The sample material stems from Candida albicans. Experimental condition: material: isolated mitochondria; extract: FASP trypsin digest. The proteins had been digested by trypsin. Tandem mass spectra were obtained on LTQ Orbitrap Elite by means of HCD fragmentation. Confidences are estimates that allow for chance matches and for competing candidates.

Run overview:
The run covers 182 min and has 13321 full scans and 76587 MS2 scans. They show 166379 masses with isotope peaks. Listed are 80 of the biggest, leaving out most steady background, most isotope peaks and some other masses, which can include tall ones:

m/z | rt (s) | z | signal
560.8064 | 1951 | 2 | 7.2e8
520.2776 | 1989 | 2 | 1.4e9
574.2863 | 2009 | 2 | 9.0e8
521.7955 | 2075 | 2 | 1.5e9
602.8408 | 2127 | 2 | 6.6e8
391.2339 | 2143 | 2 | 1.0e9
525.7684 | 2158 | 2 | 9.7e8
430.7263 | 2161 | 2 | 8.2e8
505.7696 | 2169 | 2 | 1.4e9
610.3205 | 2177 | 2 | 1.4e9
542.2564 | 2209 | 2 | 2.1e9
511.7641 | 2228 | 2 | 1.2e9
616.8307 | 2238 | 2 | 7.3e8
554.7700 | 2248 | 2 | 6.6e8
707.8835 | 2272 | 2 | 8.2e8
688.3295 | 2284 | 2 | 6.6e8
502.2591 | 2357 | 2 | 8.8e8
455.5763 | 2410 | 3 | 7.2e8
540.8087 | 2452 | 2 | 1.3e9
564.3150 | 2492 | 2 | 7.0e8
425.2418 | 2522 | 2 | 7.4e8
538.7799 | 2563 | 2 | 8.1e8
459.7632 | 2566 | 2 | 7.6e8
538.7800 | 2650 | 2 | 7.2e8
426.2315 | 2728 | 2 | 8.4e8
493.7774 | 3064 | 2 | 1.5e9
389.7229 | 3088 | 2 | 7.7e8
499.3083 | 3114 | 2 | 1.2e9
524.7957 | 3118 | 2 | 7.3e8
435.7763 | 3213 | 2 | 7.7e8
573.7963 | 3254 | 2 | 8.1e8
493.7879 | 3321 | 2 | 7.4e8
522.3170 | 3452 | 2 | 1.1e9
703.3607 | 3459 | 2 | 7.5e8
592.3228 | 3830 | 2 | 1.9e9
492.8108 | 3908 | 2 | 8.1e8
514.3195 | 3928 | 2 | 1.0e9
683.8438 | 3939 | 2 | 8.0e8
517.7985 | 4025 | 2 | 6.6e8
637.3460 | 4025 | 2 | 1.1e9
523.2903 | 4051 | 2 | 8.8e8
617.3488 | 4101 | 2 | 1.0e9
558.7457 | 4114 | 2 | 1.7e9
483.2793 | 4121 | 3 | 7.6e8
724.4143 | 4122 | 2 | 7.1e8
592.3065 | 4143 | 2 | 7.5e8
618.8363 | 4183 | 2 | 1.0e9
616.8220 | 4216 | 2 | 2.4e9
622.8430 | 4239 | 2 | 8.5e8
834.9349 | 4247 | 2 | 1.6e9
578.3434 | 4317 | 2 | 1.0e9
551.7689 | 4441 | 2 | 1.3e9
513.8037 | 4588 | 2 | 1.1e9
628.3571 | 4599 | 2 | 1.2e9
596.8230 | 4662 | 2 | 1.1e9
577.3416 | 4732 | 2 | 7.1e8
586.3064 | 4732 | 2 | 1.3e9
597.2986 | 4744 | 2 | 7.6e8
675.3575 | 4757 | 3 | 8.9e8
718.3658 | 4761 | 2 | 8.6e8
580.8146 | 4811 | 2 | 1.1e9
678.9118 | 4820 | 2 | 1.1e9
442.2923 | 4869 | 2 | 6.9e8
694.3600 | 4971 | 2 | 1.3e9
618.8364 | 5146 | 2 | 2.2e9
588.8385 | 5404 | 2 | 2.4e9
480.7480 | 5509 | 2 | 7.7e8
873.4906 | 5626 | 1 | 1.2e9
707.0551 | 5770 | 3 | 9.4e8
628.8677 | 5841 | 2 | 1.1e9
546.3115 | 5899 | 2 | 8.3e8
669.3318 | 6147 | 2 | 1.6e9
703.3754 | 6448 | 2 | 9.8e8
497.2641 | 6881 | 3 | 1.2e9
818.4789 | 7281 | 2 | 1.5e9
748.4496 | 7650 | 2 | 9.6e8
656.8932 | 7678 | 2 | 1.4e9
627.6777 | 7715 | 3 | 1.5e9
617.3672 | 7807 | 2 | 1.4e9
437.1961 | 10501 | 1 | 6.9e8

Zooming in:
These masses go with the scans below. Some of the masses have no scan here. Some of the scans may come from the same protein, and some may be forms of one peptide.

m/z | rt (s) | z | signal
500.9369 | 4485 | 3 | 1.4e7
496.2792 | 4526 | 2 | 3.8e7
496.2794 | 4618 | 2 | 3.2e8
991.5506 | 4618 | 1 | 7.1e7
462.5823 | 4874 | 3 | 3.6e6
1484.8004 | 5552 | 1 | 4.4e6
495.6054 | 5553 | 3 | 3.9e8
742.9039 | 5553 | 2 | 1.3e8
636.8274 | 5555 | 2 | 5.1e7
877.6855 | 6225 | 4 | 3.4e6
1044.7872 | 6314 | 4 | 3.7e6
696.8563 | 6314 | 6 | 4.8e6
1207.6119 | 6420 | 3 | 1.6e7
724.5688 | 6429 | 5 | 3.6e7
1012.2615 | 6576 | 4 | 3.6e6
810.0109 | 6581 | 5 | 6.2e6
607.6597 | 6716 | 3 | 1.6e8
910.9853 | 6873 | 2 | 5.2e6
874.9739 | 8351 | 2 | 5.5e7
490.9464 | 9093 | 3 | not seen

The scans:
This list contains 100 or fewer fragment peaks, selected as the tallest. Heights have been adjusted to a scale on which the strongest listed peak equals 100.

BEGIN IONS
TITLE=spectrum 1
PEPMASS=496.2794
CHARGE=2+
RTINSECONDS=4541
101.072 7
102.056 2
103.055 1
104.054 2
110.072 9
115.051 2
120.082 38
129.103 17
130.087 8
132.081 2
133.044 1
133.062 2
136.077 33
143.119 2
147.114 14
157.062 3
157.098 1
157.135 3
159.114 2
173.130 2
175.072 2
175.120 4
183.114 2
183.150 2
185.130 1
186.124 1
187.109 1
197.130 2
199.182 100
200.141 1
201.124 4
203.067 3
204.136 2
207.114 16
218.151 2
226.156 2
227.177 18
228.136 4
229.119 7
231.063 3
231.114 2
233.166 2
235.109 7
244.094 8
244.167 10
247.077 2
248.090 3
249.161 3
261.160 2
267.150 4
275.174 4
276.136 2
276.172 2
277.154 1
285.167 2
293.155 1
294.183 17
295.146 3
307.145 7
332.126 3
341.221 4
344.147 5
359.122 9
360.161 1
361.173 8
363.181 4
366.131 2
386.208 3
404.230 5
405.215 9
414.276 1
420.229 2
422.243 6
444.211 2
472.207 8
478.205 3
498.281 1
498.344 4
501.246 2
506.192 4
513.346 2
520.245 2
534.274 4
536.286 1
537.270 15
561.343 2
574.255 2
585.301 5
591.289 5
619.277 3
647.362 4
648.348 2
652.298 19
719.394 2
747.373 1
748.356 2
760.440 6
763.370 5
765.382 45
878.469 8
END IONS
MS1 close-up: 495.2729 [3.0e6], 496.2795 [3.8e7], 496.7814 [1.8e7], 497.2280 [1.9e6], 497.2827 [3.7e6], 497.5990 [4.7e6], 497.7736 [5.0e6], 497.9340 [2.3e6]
Peptide matches:
1. LIIDDQFK 0.99
Source protein: Dihydrolipoyl dehydrogenase (LPD1, Q59RQ6)
Fragment assignments:
m/z 101.072: immonium Q
m/z 120.082: immonium F
m/z 129.103: y1-H2O+
m/z 130.087: y1-NH3+
m/z 147.114: y1+
m/z 199.182: a2+
m/z 201.124: ID-CO internal
m/z 203.067: DD-CO internal
m/z 227.177: b2+
m/z 229.119: ID internal
m/z 231.063: DD internal
m/z 244.094: DQ internal
m/z 276.136: QF internal
m/z 276.172: y2-H2O+
m/z 277.154: y2-NH3+
m/z 294.183: y2+
m/z 344.147: IDD internal
m/z 359.122: DDQ internal
m/z 404.230: y3-H2O+
m/z 405.215: y3-NH3+
m/z 422.243: y3+
m/z 472.207: IDDQ internal
m/z 506.192: DDQF internal
m/z 520.245: y4-NH3+
m/z 537.270: y4+
m/z 652.298: y5+
m/z 747.373: y6-H2O+
m/z 748.356: y6-NH3+
m/z 765.382: y6+
m/z 878.469: y7+

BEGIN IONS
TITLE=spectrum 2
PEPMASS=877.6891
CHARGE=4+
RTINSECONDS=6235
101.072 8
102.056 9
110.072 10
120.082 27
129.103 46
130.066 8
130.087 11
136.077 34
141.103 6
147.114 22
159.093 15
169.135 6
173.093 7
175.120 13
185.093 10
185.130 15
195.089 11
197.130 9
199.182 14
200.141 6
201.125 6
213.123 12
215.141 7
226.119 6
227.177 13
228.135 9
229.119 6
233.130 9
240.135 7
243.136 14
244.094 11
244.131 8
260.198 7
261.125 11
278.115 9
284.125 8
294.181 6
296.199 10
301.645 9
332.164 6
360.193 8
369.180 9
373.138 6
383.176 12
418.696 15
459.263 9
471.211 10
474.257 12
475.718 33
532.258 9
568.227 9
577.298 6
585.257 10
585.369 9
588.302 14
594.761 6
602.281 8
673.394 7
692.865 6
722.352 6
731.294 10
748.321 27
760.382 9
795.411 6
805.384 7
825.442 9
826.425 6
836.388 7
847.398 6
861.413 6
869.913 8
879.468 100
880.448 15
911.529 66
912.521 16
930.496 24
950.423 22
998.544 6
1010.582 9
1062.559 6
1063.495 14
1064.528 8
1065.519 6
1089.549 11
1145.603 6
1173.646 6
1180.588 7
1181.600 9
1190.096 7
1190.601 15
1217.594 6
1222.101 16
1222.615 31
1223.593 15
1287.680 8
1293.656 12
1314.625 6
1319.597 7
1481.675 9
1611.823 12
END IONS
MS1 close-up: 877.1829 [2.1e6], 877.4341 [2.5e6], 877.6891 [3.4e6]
Peptide matches:
1. GHGHVNYANIPSVM[Oxidation]YTHPEVAWVGLNEEQLK at M+2 0.90
Source protein: Dihydrolipoyl dehydrogenase (LPD1, Q59RQ6)
Fragment assignments:
m/z 101.072: immonium Q
m/z 102.056: immonium E
m/z 110.072: immonium H
m/z 129.103: y1-H2O+
m/z 130.087: y1-NH3+
m/z 136.077: immonium Y
m/z 147.114: y1+
m/z 159.093: immonium W
m/z 195.089: b2+
m/z 260.198: y2+
m/z 301.645: b6++
m/z 373.138: NEE internal
m/z 383.176: b7++
m/z 418.696: b8++
m/z 475.718: b9++
m/z 532.258: b10++
m/z 585.257: b6-NH3+
m/z 602.281: b6+
m/z 748.321: b7-NH3+
m/z 760.382: y6+
m/z 836.388: b8+
m/z 930.496: y8+
m/z 950.423: b9+
m/z 1063.495: b10+
m/z 1222.101: y21++
m/z 1611.823: y14+

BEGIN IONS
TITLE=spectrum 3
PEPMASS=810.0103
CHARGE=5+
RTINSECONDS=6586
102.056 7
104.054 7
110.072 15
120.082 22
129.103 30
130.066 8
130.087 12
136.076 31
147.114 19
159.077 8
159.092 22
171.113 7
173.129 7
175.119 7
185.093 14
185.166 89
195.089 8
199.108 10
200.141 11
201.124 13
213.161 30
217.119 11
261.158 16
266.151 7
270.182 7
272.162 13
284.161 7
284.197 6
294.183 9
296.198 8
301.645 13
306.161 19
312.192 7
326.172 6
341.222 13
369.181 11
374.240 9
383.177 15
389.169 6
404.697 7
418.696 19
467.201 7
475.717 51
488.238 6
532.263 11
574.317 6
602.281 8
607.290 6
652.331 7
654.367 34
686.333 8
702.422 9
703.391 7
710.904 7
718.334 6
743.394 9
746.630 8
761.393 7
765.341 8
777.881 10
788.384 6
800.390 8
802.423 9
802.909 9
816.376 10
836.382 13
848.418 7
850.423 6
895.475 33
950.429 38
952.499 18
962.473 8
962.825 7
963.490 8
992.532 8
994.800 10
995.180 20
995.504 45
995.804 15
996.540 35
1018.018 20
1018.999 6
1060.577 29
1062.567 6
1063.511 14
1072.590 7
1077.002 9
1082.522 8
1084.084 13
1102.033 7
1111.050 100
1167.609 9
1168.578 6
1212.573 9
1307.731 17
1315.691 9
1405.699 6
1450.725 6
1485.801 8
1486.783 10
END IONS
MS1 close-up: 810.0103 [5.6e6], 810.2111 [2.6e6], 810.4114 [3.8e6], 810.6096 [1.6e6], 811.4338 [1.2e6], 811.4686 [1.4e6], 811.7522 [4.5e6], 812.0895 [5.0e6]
Peptide matches:
1. GHGHVNYANIPSVMYTHPEVAWVGLNEEQLKEQGIK at M+1 0.90
Source protein: Dihydrolipoyl dehydrogenase (LPD1, Q59RQ6)
Fragment assignments:
m/z 102.056: immonium E
m/z 104.054: immonium M
m/z 110.072: immonium H
m/z 129.103: y1-H2O+
m/z 130.087: y1-NH3+
m/z 136.076: immonium Y
m/z 147.114: y1+
m/z 159.092: immonium W
m/z 195.089: b2+
m/z 266.151: PSV-H2O internal
m/z 270.182: VGL internal
m/z 284.161: PSV internal
m/z 301.645: b6++
m/z 326.172: PEV internal
m/z 383.177: b7++
m/z 389.169: b4+
m/z 418.696: b8++
m/z 467.201: b9-NH3++
m/z 475.717: b9++
m/z 488.238: b5+
m/z 532.263: b10++
m/z 574.317: y5+
m/z 602.281: b6+
m/z 702.422: y6+
m/z 743.394: y13++
m/z 765.341: b7+
m/z 802.423: y21+++
m/z 836.382: b8+
m/z 950.429: b9+
m/z 1063.511: b10+
m/z 1072.590: y9+
m/z 1084.084: y19++
m/z 1315.691: y11+
m/z 1485.801: y13+

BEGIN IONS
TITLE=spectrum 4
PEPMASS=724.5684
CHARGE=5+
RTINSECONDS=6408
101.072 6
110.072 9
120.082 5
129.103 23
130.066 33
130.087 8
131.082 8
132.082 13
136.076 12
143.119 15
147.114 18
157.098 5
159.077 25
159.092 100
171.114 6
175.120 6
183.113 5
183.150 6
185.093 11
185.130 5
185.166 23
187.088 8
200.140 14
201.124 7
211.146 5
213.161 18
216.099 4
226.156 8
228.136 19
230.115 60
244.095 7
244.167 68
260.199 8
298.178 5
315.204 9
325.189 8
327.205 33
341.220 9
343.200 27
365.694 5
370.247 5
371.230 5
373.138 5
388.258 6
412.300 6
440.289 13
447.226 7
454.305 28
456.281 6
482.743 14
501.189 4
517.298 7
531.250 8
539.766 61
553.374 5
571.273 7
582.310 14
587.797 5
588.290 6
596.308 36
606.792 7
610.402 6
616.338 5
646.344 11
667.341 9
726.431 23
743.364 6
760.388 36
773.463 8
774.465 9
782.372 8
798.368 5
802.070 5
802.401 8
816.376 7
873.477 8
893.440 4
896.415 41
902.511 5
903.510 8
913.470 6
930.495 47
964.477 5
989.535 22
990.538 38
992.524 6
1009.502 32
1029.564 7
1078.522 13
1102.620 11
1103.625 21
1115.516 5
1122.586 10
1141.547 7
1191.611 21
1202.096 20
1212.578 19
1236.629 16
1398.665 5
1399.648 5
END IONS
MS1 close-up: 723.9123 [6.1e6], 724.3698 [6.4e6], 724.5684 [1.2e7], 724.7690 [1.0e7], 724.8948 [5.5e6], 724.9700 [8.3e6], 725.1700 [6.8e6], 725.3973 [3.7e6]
Peptide matches:
1. KGHGHVNYANIPSVMYTHPEVAWVGLNEEQLK at M+1 0.99
Source protein: Dihydrolipoyl dehydrogenase (LPD1, Q59RQ6)
Fragment assignments:
m/z 101.072: immonium Q
m/z 110.072: immonium H
m/z 129.103: y1-H2O+
m/z 130.087: y1-NH3+
m/z 136.076: immonium Y
m/z 147.114: y1+
m/z 159.092: immonium W
m/z 260.199: y2+
m/z 298.178: IPS internal
m/z 325.189: NIP internal
m/z 365.694: b7++
m/z 370.247: y3-H2O+
m/z 371.230: y3-NH3+
m/z 373.138: NEE internal
m/z 388.258: y3+
m/z 447.226: b8++
m/z 482.743: b9++
m/z 517.298: y4+
m/z 531.250: b10-NH3++
m/z 539.766: b10++
m/z 587.797: b11-NH3++
m/z 596.308: b11++
m/z 616.338: b6+
m/z 646.344: y5+
m/z 743.364: y6-NH3+
m/z 760.388: y6+
m/z 873.477: y7+
m/z 893.440: b8+
m/z 913.470: y8-NH3+
m/z 930.495: y8+
m/z 964.477: b9+
m/z 1029.564: y9+
m/z 1078.522: b10+
m/z 1191.611: b11+
m/z 1202.096: b22++

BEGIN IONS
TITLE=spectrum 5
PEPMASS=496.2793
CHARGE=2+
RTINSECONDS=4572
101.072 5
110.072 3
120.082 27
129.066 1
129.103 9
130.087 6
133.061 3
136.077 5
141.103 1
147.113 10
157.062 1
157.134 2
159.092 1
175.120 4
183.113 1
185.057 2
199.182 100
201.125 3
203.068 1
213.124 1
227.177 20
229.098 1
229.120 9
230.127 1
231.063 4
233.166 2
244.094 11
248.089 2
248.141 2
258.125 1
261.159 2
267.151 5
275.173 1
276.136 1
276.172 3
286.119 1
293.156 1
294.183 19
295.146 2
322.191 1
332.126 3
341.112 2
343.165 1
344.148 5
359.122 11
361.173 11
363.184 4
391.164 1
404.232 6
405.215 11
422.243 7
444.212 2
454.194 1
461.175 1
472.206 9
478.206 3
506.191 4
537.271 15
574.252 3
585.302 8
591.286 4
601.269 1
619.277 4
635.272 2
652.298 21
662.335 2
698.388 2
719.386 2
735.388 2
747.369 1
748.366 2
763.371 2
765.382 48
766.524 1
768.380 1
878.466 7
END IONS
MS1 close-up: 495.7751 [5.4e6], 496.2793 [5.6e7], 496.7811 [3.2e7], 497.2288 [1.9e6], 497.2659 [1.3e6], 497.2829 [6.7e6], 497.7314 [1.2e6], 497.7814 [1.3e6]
The same precursor as scan 1. Recurring here: scan 1's b2+, y1+, y2+, y3+, y4+, y5+, y6+ and y7+.
Peptide matches:
1. LIIDDQFK 0.99
Source protein: Dihydrolipoyl dehydrogenase (LPD1, Q59RQ6)
Fragment assignments:
m/z 101.072: immonium Q
m/z 120.082: immonium F
m/z 129.103: y1-H2O+
m/z 130.087: y1-NH3+
m/z 147.113: y1+
m/z 199.182: a2+
m/z 201.125: ID-CO internal
m/z 203.068: DD-CO internal
m/z 227.177: b2+
m/z 229.120: ID internal
m/z 231.063: DD internal
m/z 244.094: DQ internal
m/z 248.141: QF-CO internal
m/z 276.136: QF internal
m/z 276.172: y2-H2O+
m/z 294.183: y2+
m/z 344.148: IDD internal
m/z 359.122: DDQ internal
m/z 391.164: DQF internal
m/z 404.232: y3-H2O+
m/z 405.215: y3-NH3+
m/z 422.243: y3+
m/z 472.206: IDDQ internal
m/z 506.191: DDQF internal
m/z 537.271: y4+
m/z 635.272: y5-NH3+
m/z 652.298: y5+
m/z 747.369: y6-H2O+
m/z 765.382: y6+
m/z 878.466: y7+

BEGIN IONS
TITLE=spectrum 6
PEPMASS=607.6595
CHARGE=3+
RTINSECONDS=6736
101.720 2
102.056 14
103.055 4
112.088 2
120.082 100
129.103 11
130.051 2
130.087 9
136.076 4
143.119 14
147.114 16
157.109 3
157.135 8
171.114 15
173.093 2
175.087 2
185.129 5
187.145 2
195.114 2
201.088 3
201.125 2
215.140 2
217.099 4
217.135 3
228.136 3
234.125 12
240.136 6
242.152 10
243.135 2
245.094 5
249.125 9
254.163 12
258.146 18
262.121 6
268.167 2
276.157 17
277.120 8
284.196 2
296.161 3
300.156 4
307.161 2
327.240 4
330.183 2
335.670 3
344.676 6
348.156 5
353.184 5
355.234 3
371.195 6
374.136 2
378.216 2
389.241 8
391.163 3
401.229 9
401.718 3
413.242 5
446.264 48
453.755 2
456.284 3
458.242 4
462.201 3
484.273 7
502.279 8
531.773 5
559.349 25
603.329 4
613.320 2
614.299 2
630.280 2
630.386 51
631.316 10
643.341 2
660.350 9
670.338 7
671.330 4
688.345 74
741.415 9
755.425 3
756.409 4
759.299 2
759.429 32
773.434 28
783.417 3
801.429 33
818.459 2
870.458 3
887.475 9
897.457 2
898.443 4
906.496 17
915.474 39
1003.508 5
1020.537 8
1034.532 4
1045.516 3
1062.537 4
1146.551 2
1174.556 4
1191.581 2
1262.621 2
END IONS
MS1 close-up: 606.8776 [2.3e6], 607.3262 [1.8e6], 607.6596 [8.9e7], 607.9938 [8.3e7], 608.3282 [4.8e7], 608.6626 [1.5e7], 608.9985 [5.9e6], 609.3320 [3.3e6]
Peptide matches:
1. RPFTEGLNFEAIGLEK 0.99
Source protein: Dihydrolipoyl dehydrogenase (LPD1, Q59RQ6)
Fragment assignments:
m/z 102.056: immonium E
m/z 112.088: immonium R-NH3
m/z 120.082: immonium F
m/z 129.103: y1-H2O+
m/z 130.087: y1-NH3+
m/z 143.119: GL-CO internal
m/z 147.114: y1+
m/z 157.135: AI-CO internal
m/z 171.114: GL internal
m/z 173.093: EA-CO internal
m/z 185.129: AI internal
m/z 201.088: EA internal
m/z 215.140: LE-CO internal
m/z 228.136: LN internal
m/z 234.125: NF-CO internal
m/z 242.152: AIG internal
m/z 243.135: LE internal
m/z 249.125: FT internal
m/z 254.163: b2+
m/z 258.146: y2-H2O+
m/z 262.121: NF internal
m/z 276.157: y2+
m/z 277.120: FE internal
m/z 284.196: IGL internal
m/z 300.156: EGL internal
m/z 307.161: b5-H2O++
m/z 335.670: b6-H2O++
m/z 344.676: b6++
m/z 348.156: FEA internal
m/z 355.234: AIGL internal
m/z 371.195: EAIG internal
m/z 389.241: y3+
m/z 391.163: NFE internal
m/z 401.229: b3+
m/z 413.242: IGLE internal
m/z 446.264: y4+
m/z 453.755: y8++
m/z 458.242: b8++
m/z 462.201: NFEA internal
m/z 484.273: b4-H2O+
m/z 502.279: b4+
m/z 531.773: b9++
m/z 559.349: y5+
m/z 614.299: b5-NH3+
m/z 630.386: y6+
m/z 660.350: y12++
m/z 670.338: b6-H2O+
m/z 688.345: b6+
m/z 741.415: y7-H2O+
m/z 759.429: y7+
m/z 773.434: a7+
m/z 783.417: b7-H2O+
m/z 801.429: b7+
m/z 887.475: a8+
m/z 897.457: b8-H2O+
m/z 898.443: b8-NH3+
m/z 906.496: y8+
m/z 915.474: b8+
m/z 1003.508: y9-NH3+
m/z 1020.537: y9+
m/z 1045.516: b9-NH3+
m/z 1062.537: b9+
m/z 1174.556: b10-NH3+
m/z 1191.581: b10+
m/z 1262.621: b11+

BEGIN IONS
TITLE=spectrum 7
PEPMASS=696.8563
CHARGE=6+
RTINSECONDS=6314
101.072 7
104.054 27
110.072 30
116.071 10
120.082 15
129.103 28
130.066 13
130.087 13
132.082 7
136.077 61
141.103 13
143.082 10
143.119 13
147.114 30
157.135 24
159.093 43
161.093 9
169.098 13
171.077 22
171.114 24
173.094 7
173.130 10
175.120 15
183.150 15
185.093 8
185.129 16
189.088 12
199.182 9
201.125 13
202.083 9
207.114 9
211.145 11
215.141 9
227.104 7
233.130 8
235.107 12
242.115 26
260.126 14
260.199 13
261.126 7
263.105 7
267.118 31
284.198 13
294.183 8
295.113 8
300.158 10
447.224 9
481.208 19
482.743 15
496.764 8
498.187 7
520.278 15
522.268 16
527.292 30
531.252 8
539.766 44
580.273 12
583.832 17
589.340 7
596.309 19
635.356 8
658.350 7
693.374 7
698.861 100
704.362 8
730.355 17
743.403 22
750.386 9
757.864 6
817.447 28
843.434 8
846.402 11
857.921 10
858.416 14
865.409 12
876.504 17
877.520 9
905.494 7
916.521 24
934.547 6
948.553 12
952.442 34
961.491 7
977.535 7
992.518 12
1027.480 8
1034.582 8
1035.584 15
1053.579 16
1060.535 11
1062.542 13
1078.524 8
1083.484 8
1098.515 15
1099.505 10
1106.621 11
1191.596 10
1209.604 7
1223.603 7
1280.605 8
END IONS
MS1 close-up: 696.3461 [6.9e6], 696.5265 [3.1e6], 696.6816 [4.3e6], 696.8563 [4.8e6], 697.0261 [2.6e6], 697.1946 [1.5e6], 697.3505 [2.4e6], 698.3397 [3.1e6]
Peptide matches:
1. KGHGHVNYANIPSVMYTHPEVAWVGLNEEQLKEQGIK at M+3 0.80
2. KGHGHVNYANIPSVMYTHPEVAWVGLN[Deamidated]EEQLKEQGIK at M+2 0.05
3. other 0.15
The 1 Da shift has two readings: isotope or deamidation.
Source protein: Dihydrolipoyl dehydrogenase (LPD1, Q59RQ6)
Fragment assignments, assuming the first:
m/z 101.072: immonium Q
m/z 104.054: immonium M
m/z 110.072: immonium H
m/z 129.103: y1-H2O+
m/z 130.087: y1-NH3+
m/z 136.077: immonium Y
m/z 147.114: y1+
m/z 159.093: immonium W
m/z 169.098: b2-NH3+
m/z 173.094: b5+++
m/z 260.199: y2+
m/z 300.158: b6-NH3++
m/z 447.224: b8++
m/z 482.743: b9++
m/z 531.252: b10-NH3++
m/z 539.766: b10++
m/z 596.309: b11++
m/z 658.350: y11++
m/z 743.403: y13++
m/z 1078.524: b10+

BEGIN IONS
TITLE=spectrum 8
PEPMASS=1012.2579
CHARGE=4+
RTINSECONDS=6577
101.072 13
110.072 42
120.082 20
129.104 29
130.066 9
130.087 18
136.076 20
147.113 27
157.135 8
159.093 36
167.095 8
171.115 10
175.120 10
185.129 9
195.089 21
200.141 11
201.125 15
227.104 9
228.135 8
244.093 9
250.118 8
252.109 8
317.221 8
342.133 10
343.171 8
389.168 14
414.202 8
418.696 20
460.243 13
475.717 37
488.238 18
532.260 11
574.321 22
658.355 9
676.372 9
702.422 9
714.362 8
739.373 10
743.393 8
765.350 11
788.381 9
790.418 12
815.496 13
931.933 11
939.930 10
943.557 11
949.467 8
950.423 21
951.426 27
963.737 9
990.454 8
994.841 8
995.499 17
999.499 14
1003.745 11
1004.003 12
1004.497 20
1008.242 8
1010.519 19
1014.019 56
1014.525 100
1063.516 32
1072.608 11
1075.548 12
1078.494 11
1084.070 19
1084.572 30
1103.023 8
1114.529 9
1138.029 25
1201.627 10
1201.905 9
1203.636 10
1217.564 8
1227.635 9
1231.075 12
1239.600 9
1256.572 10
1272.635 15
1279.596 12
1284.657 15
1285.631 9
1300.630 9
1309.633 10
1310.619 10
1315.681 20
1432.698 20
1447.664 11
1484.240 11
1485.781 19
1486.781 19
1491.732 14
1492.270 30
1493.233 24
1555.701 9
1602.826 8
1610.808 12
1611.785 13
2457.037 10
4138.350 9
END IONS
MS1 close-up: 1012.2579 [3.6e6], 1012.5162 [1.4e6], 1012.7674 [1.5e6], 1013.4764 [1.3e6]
Peptide matches:
1. GHGHVNYANIPSVMYTHPEVAWVGLNEEQLKEQGIK at M+1 0.99
Source protein: Dihydrolipoyl dehydrogenase (LPD1, Q59RQ6)
Fragment assignments:
m/z 101.072: immonium Q
m/z 110.072: immonium H
m/z 129.104: y1-H2O+
m/z 130.087: y1-NH3+
m/z 136.076: immonium Y
m/z 147.113: y1+
m/z 159.093: immonium W
m/z 167.095: a2+
m/z 195.089: b2+
m/z 252.109: b3+
m/z 317.221: y3+
m/z 389.168: b4+
m/z 414.202: GLNE internal
m/z 418.696: b8++
m/z 460.243: a5+
m/z 475.717: b9++
m/z 488.238: b5+
m/z 532.260: b10++
m/z 574.321: y5+
m/z 658.355: y11++
m/z 702.422: y6+
m/z 743.393: y13++
m/z 765.350: b7+
m/z 815.496: y7+
m/z 939.930: b17++
m/z 943.557: y8+
m/z 950.423: b9+
m/z 951.426: b9+ isotope
m/z 994.841: y26+++
m/z 1063.516: b10+
m/z 1072.608: y9+
m/z 1075.548: y19-NH3++
m/z 1084.070: y19++
m/z 1084.572: y19++ isotope
m/z 1138.029: b21++
m/z 1201.627: y10+
m/z 1231.075: b22++
m/z 1284.657: y22++
m/z 1300.630: b24-NH3++
m/z 1315.681: y11+
m/z 1485.781: y13+
m/z 1486.781: y13+ isotope
m/z 1491.732: y26++

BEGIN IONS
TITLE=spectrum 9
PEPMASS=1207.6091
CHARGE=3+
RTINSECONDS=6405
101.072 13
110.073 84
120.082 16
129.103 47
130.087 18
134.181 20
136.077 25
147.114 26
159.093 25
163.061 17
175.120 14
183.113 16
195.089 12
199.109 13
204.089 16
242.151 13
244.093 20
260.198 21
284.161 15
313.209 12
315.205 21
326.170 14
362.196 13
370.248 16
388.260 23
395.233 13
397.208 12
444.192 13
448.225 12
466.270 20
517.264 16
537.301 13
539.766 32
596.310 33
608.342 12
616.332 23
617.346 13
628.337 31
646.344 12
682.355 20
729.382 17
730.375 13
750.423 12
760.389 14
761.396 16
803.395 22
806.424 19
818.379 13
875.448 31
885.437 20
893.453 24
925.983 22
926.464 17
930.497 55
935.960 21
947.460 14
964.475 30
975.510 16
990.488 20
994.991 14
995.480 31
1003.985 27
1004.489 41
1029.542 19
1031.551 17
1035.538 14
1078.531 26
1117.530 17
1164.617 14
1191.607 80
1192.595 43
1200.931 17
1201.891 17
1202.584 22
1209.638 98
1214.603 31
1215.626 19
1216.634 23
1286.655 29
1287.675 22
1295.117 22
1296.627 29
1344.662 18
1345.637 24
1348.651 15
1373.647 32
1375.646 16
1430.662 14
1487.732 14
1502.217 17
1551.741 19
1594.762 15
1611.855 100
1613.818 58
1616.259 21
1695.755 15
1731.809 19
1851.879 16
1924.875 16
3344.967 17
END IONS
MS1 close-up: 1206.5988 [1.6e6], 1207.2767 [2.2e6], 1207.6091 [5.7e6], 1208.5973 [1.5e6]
Peptide matches:
1. KGHGHVNYANIPSVMYTHPEVAWVGLNEEQLK at M+3 0.98
Source protein: Dihydrolipoyl dehydrogenase (LPD1, Q59RQ6)
Fragment assignments:
m/z 101.072: immonium Q
m/z 110.073: immonium H
m/z 129.103: y1-H2O+
m/z 130.087: y1-NH3+
m/z 136.077: immonium Y
m/z 147.114: y1+
m/z 159.093: immonium W
m/z 195.089: GH internal
m/z 242.151: QL internal
m/z 244.093: NE internal
m/z 260.198: y2+
m/z 284.161: PSV internal
m/z 326.170: PEV internal
m/z 362.196: b4-H2O+
m/z 370.248: y3-H2O+
m/z 388.260: y3+
m/z 397.208: PEVA internal
m/z 517.264: b5+
m/z 539.766: b10++
m/z 596.310: b11++
m/z 616.332: b6+
m/z 628.337: y5-H2O+
m/z 646.344: y5+
m/z 682.355: PEVAWV internal
m/z 729.382: b14-NH3++
m/z 730.375: b7+
m/z 760.389: y6+
m/z 761.396: y6+ isotope
m/z 803.395: b15++
m/z 806.424: y14++
m/z 893.453: b8+
m/z 926.464: b17-H2O++
m/z 930.497: y8+
m/z 947.460: b9-NH3+
m/z 964.475: b9+
m/z 994.991: b18-H2O++
m/z 995.480: b18-NH3++
m/z 1003.985: b18++
m/z 1004.489: b18++ isotope
m/z 1029.542: y9+
m/z 1078.531: b10+
m/z 1191.607: b11+
m/z 1200.931: parent-NH3+++
m/z 1215.626: y10+
m/z 1216.634: y10+ isotope
m/z 1286.655: y11+
m/z 1295.117: b23++
m/z 1344.662: b24++
m/z 1611.855: y14+
m/z 1851.879: b17-H2O+

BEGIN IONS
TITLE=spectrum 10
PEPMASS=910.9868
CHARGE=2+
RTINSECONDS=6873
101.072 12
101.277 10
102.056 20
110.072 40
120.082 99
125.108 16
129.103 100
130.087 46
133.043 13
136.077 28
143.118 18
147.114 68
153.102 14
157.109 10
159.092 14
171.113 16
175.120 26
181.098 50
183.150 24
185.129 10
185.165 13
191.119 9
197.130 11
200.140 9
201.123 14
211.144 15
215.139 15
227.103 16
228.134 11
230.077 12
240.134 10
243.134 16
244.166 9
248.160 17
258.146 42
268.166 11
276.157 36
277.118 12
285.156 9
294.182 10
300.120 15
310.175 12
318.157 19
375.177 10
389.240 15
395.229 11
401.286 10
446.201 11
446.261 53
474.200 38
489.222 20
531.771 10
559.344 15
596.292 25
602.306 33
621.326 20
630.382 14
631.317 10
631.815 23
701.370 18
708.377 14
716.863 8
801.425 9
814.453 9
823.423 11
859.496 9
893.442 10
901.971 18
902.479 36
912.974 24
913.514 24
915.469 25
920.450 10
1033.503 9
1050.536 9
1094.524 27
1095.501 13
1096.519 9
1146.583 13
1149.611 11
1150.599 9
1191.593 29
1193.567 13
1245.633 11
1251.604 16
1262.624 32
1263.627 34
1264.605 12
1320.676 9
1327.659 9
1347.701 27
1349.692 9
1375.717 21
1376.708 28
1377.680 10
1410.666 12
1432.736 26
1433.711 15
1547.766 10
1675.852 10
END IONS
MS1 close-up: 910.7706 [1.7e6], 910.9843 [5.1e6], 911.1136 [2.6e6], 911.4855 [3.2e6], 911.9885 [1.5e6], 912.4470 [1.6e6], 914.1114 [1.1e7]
Same neutral mass as scan 6, at another charge, but 2 min later. The peaks in common include that scan's b10+, b11+, y1+, y2+, y3+, y4+, y5+ and y6+.
Peptide matches:
1. RPFTEGLNFEAIGLEK 0.99
Source protein: Dihydrolipoyl dehydrogenase (LPD1, Q59RQ6)
Fragment assignments:
m/z 102.056: immonium E
m/z 120.082: immonium F
m/z 129.103: y1-H2O+
m/z 130.087: y1-NH3+
m/z 147.114: y1+
m/z 258.146: y2-H2O+
m/z 276.157: y2+
m/z 285.156: GLN internal
m/z 389.240: y3+
m/z 446.261: y4+
m/z 531.771: b9++
m/z 559.344: y5+
m/z 596.292: b10++
m/z 630.382: y6+
m/z 631.317: b5+
m/z 631.815: b11++
m/z 716.863: b13++
m/z 801.425: b7+
m/z 901.971: parent-H2O++
m/z 902.479: parent-NH3++
m/z 915.469: b8+
m/z 1191.593: b10+
m/z 1262.624: b11+
m/z 1263.627: b11+ isotope
m/z 1347.701: a12+
m/z 1375.717: b12+
m/z 1376.708: b12+ isotope
m/z 1432.736: b13+

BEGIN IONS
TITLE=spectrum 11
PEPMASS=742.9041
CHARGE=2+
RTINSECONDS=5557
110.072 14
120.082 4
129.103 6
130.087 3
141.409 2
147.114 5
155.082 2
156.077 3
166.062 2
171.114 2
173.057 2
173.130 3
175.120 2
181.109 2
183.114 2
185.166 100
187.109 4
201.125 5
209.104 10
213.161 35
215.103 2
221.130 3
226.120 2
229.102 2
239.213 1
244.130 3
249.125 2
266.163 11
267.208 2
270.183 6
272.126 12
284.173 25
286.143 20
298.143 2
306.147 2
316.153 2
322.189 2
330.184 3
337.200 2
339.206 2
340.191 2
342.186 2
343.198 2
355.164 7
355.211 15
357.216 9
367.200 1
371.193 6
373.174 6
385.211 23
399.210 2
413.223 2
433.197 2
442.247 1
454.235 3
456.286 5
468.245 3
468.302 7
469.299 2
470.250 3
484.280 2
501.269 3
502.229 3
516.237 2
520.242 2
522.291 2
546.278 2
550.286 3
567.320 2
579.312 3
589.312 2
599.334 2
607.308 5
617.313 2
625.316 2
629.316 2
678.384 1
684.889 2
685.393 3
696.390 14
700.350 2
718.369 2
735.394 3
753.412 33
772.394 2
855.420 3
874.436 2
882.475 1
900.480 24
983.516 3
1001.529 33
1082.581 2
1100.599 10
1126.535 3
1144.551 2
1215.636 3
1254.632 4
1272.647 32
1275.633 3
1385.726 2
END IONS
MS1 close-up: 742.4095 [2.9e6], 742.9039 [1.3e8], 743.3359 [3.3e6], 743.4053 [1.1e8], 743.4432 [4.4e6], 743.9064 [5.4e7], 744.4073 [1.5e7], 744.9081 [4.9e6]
Peptide matches:
1. VIGDVTFGPMLAHK 0.99
Source protein: Dihydrolipoyl dehydrogenase (LPD1, Q59RQ6)
Fragment assignments:
m/z 110.072: immonium H
m/z 120.082: immonium F
m/z 129.103: y1-H2O+
m/z 130.087: y1-NH3+
m/z 147.114: y1+
m/z 155.082: GP internal
m/z 171.114: IG internal
m/z 173.057: GD internal
m/z 173.130: VT-CO internal
m/z 181.109: AH-CO internal
m/z 183.114: VT-H2O internal
m/z 185.166: a2+
m/z 187.109: DV-CO internal
m/z 201.125: VT internal
m/z 209.104: AH internal
m/z 213.161: b2+
m/z 215.103: DV internal
m/z 221.130: TF-CO internal
m/z 229.102: PM internal
m/z 249.125: TF internal
m/z 266.163: y2-H2O+
m/z 270.183: b3+
m/z 272.126: GDV internal
m/z 284.173: y2+
m/z 286.143: IGD internal
m/z 298.143: DVT-H2O internal
m/z 306.147: TFG internal
m/z 316.153: DVT internal
m/z 322.189: LAH internal
m/z 337.200: y3-H2O+
m/z 342.186: PML internal
m/z 355.211: y3+
m/z 357.216: a4+
m/z 367.200: b4-H2O+
m/z 373.174: GDVT internal
m/z 385.211: b4+
m/z 399.210: GPML internal
m/z 413.223: PMLA internal
m/z 456.286: a5+
m/z 484.280: b5+
m/z 501.269: y9++
m/z 550.286: PMLAH internal
m/z 567.320: b6-H2O+
m/z 599.334: y5+
m/z 696.390: y6+
m/z 753.412: y7+
m/z 900.480: y8+
m/z 983.516: y9-H2O+
m/z 1001.529: y9+
m/z 1082.581: y10-H2O+
m/z 1100.599: y10+
m/z 1215.636: y11+
m/z 1254.632: y12-H2O+
m/z 1272.647: y12+
m/z 1385.726: y13+

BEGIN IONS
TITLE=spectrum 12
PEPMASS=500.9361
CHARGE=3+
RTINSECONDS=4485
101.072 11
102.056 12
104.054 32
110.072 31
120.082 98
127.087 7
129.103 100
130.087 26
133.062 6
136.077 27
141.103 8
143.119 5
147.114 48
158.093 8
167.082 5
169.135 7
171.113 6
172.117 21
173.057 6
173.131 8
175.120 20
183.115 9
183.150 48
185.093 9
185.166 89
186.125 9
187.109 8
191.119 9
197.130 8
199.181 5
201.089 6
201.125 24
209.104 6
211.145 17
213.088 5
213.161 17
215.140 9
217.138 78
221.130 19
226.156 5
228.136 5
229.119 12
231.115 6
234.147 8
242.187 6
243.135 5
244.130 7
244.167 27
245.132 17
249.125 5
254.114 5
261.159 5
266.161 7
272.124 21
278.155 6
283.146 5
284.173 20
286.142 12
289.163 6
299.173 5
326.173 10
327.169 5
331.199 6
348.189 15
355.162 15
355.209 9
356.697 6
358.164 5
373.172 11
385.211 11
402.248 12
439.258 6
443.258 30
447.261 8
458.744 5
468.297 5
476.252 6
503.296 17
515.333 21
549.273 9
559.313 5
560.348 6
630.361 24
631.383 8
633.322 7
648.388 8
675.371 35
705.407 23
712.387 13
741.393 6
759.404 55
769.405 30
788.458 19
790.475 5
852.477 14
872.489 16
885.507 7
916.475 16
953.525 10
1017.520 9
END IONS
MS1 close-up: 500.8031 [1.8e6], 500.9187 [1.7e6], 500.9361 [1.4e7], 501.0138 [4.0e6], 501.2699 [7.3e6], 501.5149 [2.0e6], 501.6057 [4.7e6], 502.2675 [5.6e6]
Against scan 11, this peptide measures about 15.99 Da heavier. Shared peaks include that scan's b2+, b4+, y1+, y2+ and y3+. Moved by the same mass: scan 11's y6+ to 712.387, y7+ to 769.405, y8+ to 916.475, y9+ to 1017.520.
Peptide matches:
1. VIGDVTFGPM[Oxidation]LAHK 0.99
Source protein: Dihydrolipoyl dehydrogenase (LPD1, Q59RQ6)
Fragment assignments:
m/z 104.054: immonium M
m/z 110.072: immonium H
m/z 120.082: immonium F
m/z 129.103: y1-H2O+
m/z 130.087: y1-NH3+
m/z 147.114: y1+
m/z 185.166: a2+
m/z 213.161: b2+
m/z 242.187: a3+
m/z 266.161: y2-H2O+
m/z 272.124: GDV internal
m/z 284.173: y2+
m/z 286.142: IGD internal
m/z 355.209: y3+
m/z 356.697: y6++
m/z 373.172: GDVT internal
m/z 385.211: b4+
m/z 458.744: y8++
m/z 468.297: y4+
m/z 648.388: y6-CH4SO+
m/z 705.407: y7-CH4SO+
m/z 712.387: y6+
m/z 769.405: y7+
m/z 852.477: y8-CH4SO+
m/z 916.475: y8+
m/z 953.525: y9-CH4SO+
m/z 1017.520: y9+

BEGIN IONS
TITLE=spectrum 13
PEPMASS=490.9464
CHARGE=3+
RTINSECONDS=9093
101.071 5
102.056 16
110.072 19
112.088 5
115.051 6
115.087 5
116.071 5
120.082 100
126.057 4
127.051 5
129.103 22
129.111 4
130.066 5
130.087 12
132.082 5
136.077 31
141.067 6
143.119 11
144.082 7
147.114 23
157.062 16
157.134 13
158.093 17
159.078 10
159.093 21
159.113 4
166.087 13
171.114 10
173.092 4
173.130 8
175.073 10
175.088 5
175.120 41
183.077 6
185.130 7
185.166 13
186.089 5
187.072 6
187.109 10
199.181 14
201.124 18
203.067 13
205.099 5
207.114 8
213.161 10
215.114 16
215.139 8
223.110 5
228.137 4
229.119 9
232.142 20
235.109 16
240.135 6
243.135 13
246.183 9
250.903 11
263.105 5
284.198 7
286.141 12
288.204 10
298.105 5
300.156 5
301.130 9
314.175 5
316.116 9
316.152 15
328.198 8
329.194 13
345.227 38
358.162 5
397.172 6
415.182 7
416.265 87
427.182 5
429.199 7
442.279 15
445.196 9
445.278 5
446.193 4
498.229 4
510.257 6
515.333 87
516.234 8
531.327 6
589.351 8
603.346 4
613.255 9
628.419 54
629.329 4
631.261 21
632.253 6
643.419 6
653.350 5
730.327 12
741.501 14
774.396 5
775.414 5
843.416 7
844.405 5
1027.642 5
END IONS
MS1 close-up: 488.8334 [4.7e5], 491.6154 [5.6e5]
Peptide matches:
1. SDLEADVLLVAIGR 0.99
Source protein: Dihydrolipoyl dehydrogenase (LPD1, Q59RQ6)
Fragment assignments:
m/z 102.056: immonium E
m/z 112.088: immonium R-NH3
m/z 158.093: y1-NH3+
m/z 175.073: a2+
m/z 175.120: y1+
m/z 203.067: b2+
m/z 215.114: y2-NH3+
m/z 232.142: y2+
m/z 284.198: LVA internal
m/z 286.141: ADV internal
m/z 298.105: EAD-H2O internal
m/z 314.175: LEA internal
m/z 316.116: EAD internal
m/z 316.152: b3+
m/z 328.198: y3-NH3+
m/z 345.227: y3+
m/z 358.162: DLE internal
m/z 415.182: EADV internal
m/z 416.265: y4+
m/z 427.182: b4-H2O+
m/z 429.199: DLEA internal
m/z 445.196: b4+
m/z 515.333: y5+
m/z 516.234: b5+
m/z 613.255: b6-H2O+
m/z 628.419: y6+
m/z 631.261: b6+
m/z 730.327: b7+
m/z 741.501: y7+
m/z 843.416: b8+

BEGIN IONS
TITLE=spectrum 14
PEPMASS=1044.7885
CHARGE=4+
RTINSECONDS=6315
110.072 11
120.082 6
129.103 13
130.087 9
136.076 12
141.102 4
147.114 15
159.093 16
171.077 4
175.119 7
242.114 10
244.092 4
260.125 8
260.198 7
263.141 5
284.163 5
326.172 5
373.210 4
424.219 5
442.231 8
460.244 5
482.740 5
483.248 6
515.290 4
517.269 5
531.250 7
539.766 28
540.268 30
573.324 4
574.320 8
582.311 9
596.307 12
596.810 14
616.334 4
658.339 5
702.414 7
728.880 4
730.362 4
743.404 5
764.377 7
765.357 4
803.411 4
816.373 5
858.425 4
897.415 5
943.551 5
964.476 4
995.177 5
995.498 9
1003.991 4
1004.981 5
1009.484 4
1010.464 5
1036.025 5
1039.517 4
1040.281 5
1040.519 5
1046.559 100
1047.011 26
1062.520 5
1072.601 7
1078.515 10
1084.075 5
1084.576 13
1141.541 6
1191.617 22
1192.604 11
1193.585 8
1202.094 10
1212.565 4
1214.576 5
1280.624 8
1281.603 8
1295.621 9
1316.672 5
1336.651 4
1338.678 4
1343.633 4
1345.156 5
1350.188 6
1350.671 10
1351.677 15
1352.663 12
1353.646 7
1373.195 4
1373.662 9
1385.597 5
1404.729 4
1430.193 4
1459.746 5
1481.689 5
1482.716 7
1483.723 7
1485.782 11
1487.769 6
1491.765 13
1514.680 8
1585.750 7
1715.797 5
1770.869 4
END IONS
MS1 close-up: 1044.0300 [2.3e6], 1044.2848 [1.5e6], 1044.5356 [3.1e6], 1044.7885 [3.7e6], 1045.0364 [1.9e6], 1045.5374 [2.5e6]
Peptide matches:
1. KGHGHVNYANIPSVMYTHPEVAWVGLNEEQLKEQGIK at M+3 0.98
Source protein: Dihydrolipoyl dehydrogenase (LPD1, Q59RQ6)
Fragment assignments:
m/z 110.072: immonium H
m/z 129.103: y1-H2O+
m/z 130.087: y1-NH3+
m/z 136.076: immonium Y
m/z 147.114: y1+
m/z 159.093: immonium W
m/z 260.198: y2+
m/z 284.163: PSV internal
m/z 326.172: PEV internal
m/z 482.740: b9++
m/z 517.269: b5+
m/z 531.250: b10-NH3++
m/z 539.766: b10++
m/z 540.268: b10++ isotope
m/z 574.320: y5+
m/z 596.307: b11++
m/z 596.810: b11++ isotope
m/z 616.334: b6+
m/z 658.339: y11++
m/z 702.414: y6+
m/z 728.880: b14-H2O++
m/z 730.362: b7+
m/z 743.404: y13++
m/z 803.411: b15++
m/z 943.551: y8+
m/z 964.476: b9+
m/z 1003.991: b18++
m/z 1039.517: parent-H2O++++
m/z 1072.601: y9+
m/z 1078.515: b10+
m/z 1084.075: y19++
m/z 1084.576: y19++ isotope
m/z 1191.617: b11+
m/z 1193.585: b22-NH3++
m/z 1202.094: b22++
m/z 1350.188: y23++
m/z 1373.195: b25++
m/z 1485.782: y13+
m/z 1491.765: y26++
m/z 1770.869: y31-NH3++

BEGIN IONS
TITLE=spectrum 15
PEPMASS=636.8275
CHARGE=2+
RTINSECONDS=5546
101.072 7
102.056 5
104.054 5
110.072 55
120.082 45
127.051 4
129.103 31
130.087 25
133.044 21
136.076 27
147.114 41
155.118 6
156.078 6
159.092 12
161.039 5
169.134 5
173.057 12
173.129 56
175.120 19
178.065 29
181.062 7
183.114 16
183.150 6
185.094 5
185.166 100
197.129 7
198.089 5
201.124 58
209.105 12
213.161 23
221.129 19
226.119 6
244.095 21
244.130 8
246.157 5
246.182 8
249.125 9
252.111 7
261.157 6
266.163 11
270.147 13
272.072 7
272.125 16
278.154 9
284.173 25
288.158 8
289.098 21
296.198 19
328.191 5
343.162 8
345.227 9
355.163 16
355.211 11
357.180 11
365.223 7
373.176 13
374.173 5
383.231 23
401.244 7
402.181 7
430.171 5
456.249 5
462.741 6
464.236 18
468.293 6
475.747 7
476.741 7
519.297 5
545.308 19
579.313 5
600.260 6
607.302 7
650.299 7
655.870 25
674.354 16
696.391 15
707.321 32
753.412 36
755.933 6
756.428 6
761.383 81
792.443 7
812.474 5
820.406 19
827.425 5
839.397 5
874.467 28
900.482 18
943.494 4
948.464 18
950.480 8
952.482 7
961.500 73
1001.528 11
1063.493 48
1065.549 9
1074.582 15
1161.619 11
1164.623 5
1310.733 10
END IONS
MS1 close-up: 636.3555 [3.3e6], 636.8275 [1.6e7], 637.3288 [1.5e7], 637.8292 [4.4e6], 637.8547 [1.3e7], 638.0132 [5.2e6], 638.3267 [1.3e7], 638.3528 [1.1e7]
Compared with scan 11, this peptide measures about 212.15 Da lighter. The two peak together, so the shorter may have broken off the longer in the ion source. Recurring here: that scan's y1+, y2+, y3+, y6+, y7+, y8+ and y9+. Shifted by that mass: scan 11's b4+ to 173.057 (b2+ here), b5+ to 272.125 (b3+ here).
Peptide matches:
1. GDVTFGPMLAHK 0.99
Source protein: Dihydrolipoyl dehydrogenase (LPD1, Q59RQ6)
Fragment assignments:
m/z 104.054: immonium M
m/z 110.072: immonium H
m/z 120.082: immonium F
m/z 129.103: y1-H2O+
m/z 130.087: y1-NH3+
m/z 147.114: y1+
m/z 173.057: b2+
m/z 244.130: a3+
m/z 266.163: y2-H2O+
m/z 272.125: b3+
m/z 284.173: y2+
m/z 355.163: b4-H2O+
m/z 355.211: y3+
m/z 373.176: b4+
m/z 468.293: y4+
m/z 696.391: y6+
m/z 753.412: y7+
m/z 900.482: y8+
m/z 1001.528: y9+

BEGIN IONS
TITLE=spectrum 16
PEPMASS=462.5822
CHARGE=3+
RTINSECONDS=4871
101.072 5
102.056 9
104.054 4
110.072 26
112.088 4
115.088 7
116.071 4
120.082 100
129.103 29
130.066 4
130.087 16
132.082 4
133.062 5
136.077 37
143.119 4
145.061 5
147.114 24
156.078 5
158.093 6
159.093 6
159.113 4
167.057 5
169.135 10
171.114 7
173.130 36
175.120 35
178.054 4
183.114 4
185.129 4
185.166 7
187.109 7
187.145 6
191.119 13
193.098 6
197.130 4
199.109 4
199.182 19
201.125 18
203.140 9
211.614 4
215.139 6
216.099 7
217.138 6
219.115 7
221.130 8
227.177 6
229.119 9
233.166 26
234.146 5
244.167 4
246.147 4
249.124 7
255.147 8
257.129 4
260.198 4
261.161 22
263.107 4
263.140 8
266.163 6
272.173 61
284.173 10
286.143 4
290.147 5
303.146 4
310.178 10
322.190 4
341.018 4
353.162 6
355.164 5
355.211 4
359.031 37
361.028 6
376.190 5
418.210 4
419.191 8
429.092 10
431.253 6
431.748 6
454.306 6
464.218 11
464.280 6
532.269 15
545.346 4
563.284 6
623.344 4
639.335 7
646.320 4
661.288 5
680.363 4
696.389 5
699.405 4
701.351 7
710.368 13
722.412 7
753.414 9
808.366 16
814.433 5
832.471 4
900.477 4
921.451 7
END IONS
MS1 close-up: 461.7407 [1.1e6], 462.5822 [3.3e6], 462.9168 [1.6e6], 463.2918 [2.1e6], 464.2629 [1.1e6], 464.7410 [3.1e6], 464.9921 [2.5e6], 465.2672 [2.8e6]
Compared with scan 11, this peptide measures about 99.07 Da lighter. The peaks in common include scan 11's y1+, y2+, y3+, y6+, y7+ and y8+. Moved by the same mass: that scan's b3+ to 171.114 (b2+ here), b4+ to 286.143 (b3+ here).
Peptide matches:
1. IGDVTFGPMLAHK 0.95
Source protein: Dihydrolipoyl dehydrogenase (LPD1, Q59RQ6)
Fragment assignments:
m/z 104.054: immonium M
m/z 110.072: immonium H
m/z 120.082: immonium F
m/z 129.103: y1-H2O+
m/z 130.087: y1-NH3+
m/z 143.119: a2+
m/z 147.114: y1+
m/z 171.114: b2+
m/z 266.163: y2-H2O+
m/z 284.173: y2+
m/z 286.143: b3+
m/z 322.190: LAH internal
m/z 355.211: y3+
m/z 696.389: y6+
m/z 753.414: y7+
m/z 900.477: y8+

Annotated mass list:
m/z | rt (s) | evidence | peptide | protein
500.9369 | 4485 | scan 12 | VIGDVTFGPM[Oxidation]LAHK | LPD1
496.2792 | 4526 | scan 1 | LIIDDQFK | LPD1
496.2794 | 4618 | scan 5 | LIIDDQFK | LPD1
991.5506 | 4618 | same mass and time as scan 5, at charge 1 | LIIDDQFK | LPD1
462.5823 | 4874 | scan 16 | IGDVTFGPMLAHK | LPD1
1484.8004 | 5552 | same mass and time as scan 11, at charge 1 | VIGDVTFGPMLAHK | LPD1
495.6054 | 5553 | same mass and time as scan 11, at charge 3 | VIGDVTFGPMLAHK | LPD1
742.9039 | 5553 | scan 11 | VIGDVTFGPMLAHK | LPD1
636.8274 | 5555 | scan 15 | GDVTFGPMLAHK | LPD1
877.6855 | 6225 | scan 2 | GHGHVNYANIPSVM[Oxidation]YTHPEVAWVGLNEEQLK at M+2 | LPD1
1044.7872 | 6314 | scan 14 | KGHGHVNYANIPSVMYTHPEVAWVGLNEEQLKEQGIK at M+3 | LPD1
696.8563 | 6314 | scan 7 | KGHGHVNYANIPSVMYTHPEVAWVGLNEEQLKEQGIK at M+3 (uncertain) | LPD1
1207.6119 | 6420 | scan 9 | KGHGHVNYANIPSVMYTHPEVAWVGLNEEQLK at M+3 | LPD1
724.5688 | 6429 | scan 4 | KGHGHVNYANIPSVMYTHPEVAWVGLNEEQLK at M+1 | LPD1
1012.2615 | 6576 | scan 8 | GHGHVNYANIPSVMYTHPEVAWVGLNEEQLKEQGIK at M+1 | LPD1
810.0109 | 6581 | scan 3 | GHGHVNYANIPSVMYTHPEVAWVGLNEEQLKEQGIK at M+1 | LPD1
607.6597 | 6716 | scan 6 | RPFTEGLNFEAIGLEK | LPD1
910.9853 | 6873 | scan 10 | RPFTEGLNFEAIGLEK | LPD1
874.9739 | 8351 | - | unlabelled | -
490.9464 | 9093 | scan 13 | SDLEADVLLVAIGR | LPD1

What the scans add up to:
- Scans 1, 2, 3, 4, 5, 6, 7, 8, 9, 10, 11, 12, 13, 14, 15 and 16: 10 peptides of Dihydrolipoyl dehydrogenase (LPD1, Q59RQ6). These scans cover residues 285-314, 320-327, 335-348 and 362-398 of its 491 residues.